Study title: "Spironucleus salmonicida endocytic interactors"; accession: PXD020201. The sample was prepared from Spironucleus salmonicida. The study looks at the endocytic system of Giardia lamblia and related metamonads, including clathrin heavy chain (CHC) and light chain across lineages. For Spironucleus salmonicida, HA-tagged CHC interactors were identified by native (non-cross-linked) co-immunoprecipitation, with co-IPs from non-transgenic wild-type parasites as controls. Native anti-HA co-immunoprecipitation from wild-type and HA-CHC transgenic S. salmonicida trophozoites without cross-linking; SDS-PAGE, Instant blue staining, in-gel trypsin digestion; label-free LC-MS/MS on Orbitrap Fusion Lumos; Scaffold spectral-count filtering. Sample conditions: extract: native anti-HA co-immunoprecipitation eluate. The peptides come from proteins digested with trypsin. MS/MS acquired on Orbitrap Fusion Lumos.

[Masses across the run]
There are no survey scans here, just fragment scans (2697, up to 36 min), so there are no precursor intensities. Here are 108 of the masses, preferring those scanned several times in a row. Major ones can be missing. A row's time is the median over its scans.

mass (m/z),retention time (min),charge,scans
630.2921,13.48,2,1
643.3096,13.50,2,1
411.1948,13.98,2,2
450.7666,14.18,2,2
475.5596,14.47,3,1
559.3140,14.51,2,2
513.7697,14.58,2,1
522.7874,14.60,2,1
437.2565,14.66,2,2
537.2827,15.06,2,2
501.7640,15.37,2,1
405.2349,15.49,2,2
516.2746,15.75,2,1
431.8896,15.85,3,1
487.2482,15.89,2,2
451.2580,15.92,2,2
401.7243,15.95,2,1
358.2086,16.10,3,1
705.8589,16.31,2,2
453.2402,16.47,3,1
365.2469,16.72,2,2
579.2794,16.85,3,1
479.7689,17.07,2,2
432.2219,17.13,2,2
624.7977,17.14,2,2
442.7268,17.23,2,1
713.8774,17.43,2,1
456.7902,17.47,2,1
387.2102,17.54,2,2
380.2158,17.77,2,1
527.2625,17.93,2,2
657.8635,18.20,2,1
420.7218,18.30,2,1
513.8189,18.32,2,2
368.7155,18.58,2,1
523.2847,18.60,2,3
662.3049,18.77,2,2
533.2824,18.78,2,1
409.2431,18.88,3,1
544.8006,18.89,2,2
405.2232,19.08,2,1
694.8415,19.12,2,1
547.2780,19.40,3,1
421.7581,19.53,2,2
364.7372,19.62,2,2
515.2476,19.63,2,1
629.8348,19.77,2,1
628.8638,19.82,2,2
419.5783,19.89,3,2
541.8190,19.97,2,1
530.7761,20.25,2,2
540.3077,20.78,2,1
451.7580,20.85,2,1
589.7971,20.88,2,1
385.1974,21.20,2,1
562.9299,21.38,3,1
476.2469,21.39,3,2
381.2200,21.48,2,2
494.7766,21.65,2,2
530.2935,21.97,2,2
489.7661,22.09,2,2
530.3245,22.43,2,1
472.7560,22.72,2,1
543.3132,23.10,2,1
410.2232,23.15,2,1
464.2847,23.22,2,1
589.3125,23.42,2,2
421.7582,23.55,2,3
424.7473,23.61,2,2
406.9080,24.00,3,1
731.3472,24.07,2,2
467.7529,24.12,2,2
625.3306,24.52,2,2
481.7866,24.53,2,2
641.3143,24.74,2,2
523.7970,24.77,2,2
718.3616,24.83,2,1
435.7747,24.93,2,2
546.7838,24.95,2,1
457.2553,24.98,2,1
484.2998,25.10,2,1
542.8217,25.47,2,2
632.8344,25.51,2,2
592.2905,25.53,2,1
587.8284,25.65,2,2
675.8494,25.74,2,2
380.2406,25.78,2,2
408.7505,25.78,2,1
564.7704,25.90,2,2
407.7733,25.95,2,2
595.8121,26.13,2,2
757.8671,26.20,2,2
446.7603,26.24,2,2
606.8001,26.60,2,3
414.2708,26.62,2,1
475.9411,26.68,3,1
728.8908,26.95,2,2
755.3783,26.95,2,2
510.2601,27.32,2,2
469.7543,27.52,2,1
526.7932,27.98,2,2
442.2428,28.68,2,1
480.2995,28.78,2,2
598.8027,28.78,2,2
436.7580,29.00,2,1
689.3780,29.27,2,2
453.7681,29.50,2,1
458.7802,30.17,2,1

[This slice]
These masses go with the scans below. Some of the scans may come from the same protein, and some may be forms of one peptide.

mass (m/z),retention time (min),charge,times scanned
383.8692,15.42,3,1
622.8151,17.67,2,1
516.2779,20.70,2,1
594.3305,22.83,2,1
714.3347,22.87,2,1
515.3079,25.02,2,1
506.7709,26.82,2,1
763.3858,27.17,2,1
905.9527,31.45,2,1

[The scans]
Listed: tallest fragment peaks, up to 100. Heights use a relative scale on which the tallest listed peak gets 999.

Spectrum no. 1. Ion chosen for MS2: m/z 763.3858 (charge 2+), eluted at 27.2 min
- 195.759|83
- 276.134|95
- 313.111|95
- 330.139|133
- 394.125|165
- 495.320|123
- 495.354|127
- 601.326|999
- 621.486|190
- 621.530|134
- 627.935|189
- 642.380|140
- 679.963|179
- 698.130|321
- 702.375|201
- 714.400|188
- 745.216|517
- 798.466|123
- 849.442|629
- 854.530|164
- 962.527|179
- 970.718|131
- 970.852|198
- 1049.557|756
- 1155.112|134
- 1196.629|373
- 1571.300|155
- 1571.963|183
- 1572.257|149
Rank 1: SNQFSIFTPQQTK, 0.99
From: FACT complex subunit (SS50377_19018, V6LCC3)
Fragment assignments: {"601.326": "y5", "702.375": "y6", "849.442": "y7", "962.527": "y8", "1049.557": "y9", "1196.629": "y10", "330.139": "b3", "313.111": "b3-NH3", "276.134": "QF internal"}

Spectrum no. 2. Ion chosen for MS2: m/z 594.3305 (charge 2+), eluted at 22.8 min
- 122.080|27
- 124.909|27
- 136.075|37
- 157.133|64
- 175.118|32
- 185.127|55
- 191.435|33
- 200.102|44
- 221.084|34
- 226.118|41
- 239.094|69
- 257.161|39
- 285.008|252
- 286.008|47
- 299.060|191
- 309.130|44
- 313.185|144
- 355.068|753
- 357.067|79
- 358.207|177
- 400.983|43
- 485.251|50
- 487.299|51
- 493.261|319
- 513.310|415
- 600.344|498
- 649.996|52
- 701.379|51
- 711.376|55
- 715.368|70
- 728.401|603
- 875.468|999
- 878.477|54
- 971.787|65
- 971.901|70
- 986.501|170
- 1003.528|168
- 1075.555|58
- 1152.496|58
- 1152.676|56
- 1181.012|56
Rank 1: LAQFQSPQIR, 0.99
From: FACT complex subunit (SS50377_19018, V6LCC3)
Fragment assignments: {"175.118": "y1", "513.310": "y4", "600.344": "y5", "728.401": "y6", "875.468": "y7", "1003.528": "y8", "185.127": "b2", "313.185": "b3", "711.376": "y6-NH3", "986.501": "y8-NH3", "493.261": "y8-H2O++", "157.133": "a2", "200.102": "AQ internal", "226.118": "PQ internal"}

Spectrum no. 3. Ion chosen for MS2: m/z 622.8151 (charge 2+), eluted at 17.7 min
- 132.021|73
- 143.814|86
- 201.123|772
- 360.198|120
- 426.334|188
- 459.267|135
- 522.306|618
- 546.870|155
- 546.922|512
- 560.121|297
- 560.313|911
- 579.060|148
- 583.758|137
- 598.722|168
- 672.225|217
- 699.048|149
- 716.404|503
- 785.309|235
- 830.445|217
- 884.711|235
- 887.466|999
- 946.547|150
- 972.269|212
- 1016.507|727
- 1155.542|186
Rank 1: DIEGNGVTVQGR, 0.99
From: threonine--tRNA ligase (SS50377_10888, V6LW53)
Fragment assignments: {"360.198": "y3", "459.267": "y4", "560.313": "y5", "716.404": "y7", "830.445": "y8", "887.466": "y9", "1016.507": "y10", "201.123": "a2"}

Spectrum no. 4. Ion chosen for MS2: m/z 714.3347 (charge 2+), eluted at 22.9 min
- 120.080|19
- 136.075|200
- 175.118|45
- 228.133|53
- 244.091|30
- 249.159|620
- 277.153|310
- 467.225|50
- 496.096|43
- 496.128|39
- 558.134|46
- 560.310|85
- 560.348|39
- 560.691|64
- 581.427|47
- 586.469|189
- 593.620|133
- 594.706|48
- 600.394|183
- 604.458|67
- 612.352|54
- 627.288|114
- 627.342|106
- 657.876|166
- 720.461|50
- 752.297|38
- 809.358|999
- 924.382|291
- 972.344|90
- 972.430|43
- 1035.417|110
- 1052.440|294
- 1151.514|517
Rank 1: YIVQDPNMYER, 0.99
From: FACT complex subunit (SS50377_19018, V6LCC3)
Fragment assignments: {"175.118": "y1", "467.225": "y3", "809.358": "y6", "924.382": "y7", "1052.440": "y8", "1151.514": "y9", "277.153": "b2", "1035.417": "y8-NH3", "249.159": "a2", "228.133": "VQ internal", "244.091": "QD internal", "136.075": "imm. Y"}

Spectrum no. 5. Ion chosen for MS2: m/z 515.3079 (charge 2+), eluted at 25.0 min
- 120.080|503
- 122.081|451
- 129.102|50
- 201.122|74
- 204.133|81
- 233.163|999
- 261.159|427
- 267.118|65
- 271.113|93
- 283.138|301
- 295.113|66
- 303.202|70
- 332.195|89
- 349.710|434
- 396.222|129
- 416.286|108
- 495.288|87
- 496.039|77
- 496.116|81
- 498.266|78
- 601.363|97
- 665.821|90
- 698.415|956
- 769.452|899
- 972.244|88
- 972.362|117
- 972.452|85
Rank 1: FIAPGQIVGK, 0.99
From: FACT complex subunit (SS50377_19018, V6LCC3)
Fragment assignments: {"204.133": "y2", "303.202": "y3", "416.286": "y4", "601.363": "y6", "698.415": "y7", "349.710": "y7++", "769.452": "y8", "261.159": "b2", "332.195": "b3", "129.102": "y1-H2O", "233.163": "a2", "283.138": "PGQ internal", "396.222": "PGQI internal", "495.288": "PGQIV internal", "120.080": "imm. F"}

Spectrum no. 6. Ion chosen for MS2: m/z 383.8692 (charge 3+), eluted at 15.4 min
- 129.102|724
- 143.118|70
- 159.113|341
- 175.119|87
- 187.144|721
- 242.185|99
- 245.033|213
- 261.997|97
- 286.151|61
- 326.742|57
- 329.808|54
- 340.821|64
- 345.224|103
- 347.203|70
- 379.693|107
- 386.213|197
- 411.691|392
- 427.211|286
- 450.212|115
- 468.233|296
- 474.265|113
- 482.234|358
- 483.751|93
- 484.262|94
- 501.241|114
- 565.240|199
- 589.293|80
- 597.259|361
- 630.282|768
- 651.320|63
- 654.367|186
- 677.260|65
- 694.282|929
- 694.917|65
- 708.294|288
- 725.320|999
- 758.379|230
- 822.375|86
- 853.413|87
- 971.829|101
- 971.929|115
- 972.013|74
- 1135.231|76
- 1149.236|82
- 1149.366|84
Rank 1: TLLKEDM[Oxidation]QR, 0.99
From: FACT complex subunit (SS50377_19018, V6LCC3)
Fragment assignments: {"175.119": "y1", "450.212": "y3", "565.240": "y4", "694.282": "y5", "822.375": "y6", "411.691": "y6++", "468.233": "y7++", "286.151": "y2-NH3", "386.213": "y3-CH4SO", "501.241": "y4-CH4SO", "630.282": "y5-CH4SO", "677.260": "y5-NH3", "758.379": "y6-CH4SO", "379.693": "y6-CH4SO++", "187.144": "a2"}

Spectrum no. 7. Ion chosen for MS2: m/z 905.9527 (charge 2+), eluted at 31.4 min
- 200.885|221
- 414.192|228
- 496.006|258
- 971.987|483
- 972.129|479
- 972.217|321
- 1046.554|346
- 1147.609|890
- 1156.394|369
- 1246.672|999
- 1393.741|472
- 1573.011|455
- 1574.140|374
Rank 1: SGDSAFVTDANTPFLIR, 0.90
From: FACT complex subunit (SS50377_19018, V6LCC3)
Fragment assignments: {"1046.554": "y9", "1147.609": "y10", "1246.672": "y11", "1393.741": "y12"}

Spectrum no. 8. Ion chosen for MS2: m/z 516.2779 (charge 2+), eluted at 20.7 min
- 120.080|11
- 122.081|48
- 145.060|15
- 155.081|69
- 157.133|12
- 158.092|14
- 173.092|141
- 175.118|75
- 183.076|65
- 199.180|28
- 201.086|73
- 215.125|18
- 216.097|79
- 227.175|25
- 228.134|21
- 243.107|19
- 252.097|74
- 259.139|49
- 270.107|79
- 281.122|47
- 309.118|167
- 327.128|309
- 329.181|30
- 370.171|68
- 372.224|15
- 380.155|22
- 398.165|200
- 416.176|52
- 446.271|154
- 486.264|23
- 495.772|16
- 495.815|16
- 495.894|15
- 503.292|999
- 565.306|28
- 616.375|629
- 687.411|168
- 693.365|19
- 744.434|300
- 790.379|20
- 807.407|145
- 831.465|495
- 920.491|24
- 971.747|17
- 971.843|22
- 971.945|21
Rank 1: EASGALGGLTR, 0.99
From: threonine--tRNA ligase (SS50377_10888, V6LW53)
Fragment assignments: {"175.118": "y1", "446.271": "y4", "503.292": "y5", "616.375": "y6", "687.411": "y7", "744.434": "y8", "831.465": "y9", "201.086": "b2", "416.176": "b5", "158.092": "y1-NH3", "259.139": "y2-NH3", "372.224": "y3-NH3", "486.264": "y5-NH3", "183.076": "b2-H2O", "270.107": "b3-H2O", "327.128": "b4-H2O", "398.165": "b5-H2O", "173.092": "a2", "145.060": "SG internal", "216.097": "ASG internal", "228.134": "LGG internal", "329.181": "SGAL internal"}

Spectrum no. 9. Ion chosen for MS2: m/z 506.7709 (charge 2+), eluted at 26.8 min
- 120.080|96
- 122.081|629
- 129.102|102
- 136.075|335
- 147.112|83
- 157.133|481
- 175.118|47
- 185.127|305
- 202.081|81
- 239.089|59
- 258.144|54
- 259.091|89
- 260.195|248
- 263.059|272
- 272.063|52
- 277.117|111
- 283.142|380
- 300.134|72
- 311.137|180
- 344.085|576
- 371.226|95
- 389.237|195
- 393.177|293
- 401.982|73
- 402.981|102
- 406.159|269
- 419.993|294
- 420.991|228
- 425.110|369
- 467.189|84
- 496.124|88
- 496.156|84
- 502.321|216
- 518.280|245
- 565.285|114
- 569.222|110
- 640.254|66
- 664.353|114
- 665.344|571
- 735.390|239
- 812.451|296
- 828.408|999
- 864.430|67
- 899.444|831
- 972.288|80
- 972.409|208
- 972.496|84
Rank 1: IAYFEELK, 0.99
From: threonine--tRNA ligase (SS50377_10888, V6LW53)
Fragment assignments: {"147.112": "y1", "260.195": "y2", "389.237": "y3", "518.280": "y4", "665.344": "y5", "828.408": "y6", "899.444": "y7", "185.127": "b2", "129.102": "y1-H2O", "371.226": "y3-H2O", "157.133": "a2", "259.091": "EE internal", "277.117": "FE internal", "283.142": "YF-CO internal", "311.137": "YF internal", "406.159": "FEE internal", "569.222": "YFEE internal", "120.080": "imm. F", "136.075": "imm. Y"}

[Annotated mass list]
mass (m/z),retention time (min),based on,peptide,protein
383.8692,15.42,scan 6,TLLKEDM[Oxidation]QR,FACT complex subunit (V6LCC3)
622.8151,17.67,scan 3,DIEGNGVTVQGR,threonine--tRNA ligase (V6LW53)
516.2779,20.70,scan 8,EASGALGGLTR,threonine--tRNA ligase (V6LW53)
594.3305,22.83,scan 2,LAQFQSPQIR,FACT complex subunit (V6LCC3)
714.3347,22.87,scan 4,YIVQDPNMYER,FACT complex subunit (V6LCC3)
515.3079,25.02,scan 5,FIAPGQIVGK,FACT complex subunit (V6LCC3)
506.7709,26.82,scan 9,IAYFEELK,threonine--tRNA ligase (V6LW53)
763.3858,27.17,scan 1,SNQFSIFTPQQTK,FACT complex subunit (V6LCC3)
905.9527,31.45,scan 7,SGDSAFVTDANTPFLIR,FACT complex subunit (V6LCC3)

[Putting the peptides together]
- Scans 1, 2, 4, 5, 6 and 7: 6 peptides of FACT complex subunit (SS50377_19018, V6LCC3). These scans cover residues 73-82, 194-206, 348-364, 482-490, 567-576 and 762-772 of its 1044 residues.
- Scans 3, 8 and 9: 3 peptides of threonine--tRNA ligase (SS50377_10888, V6LW53). These scans cover residues 8-15, 391-401 and 628-639 of its 677 residues.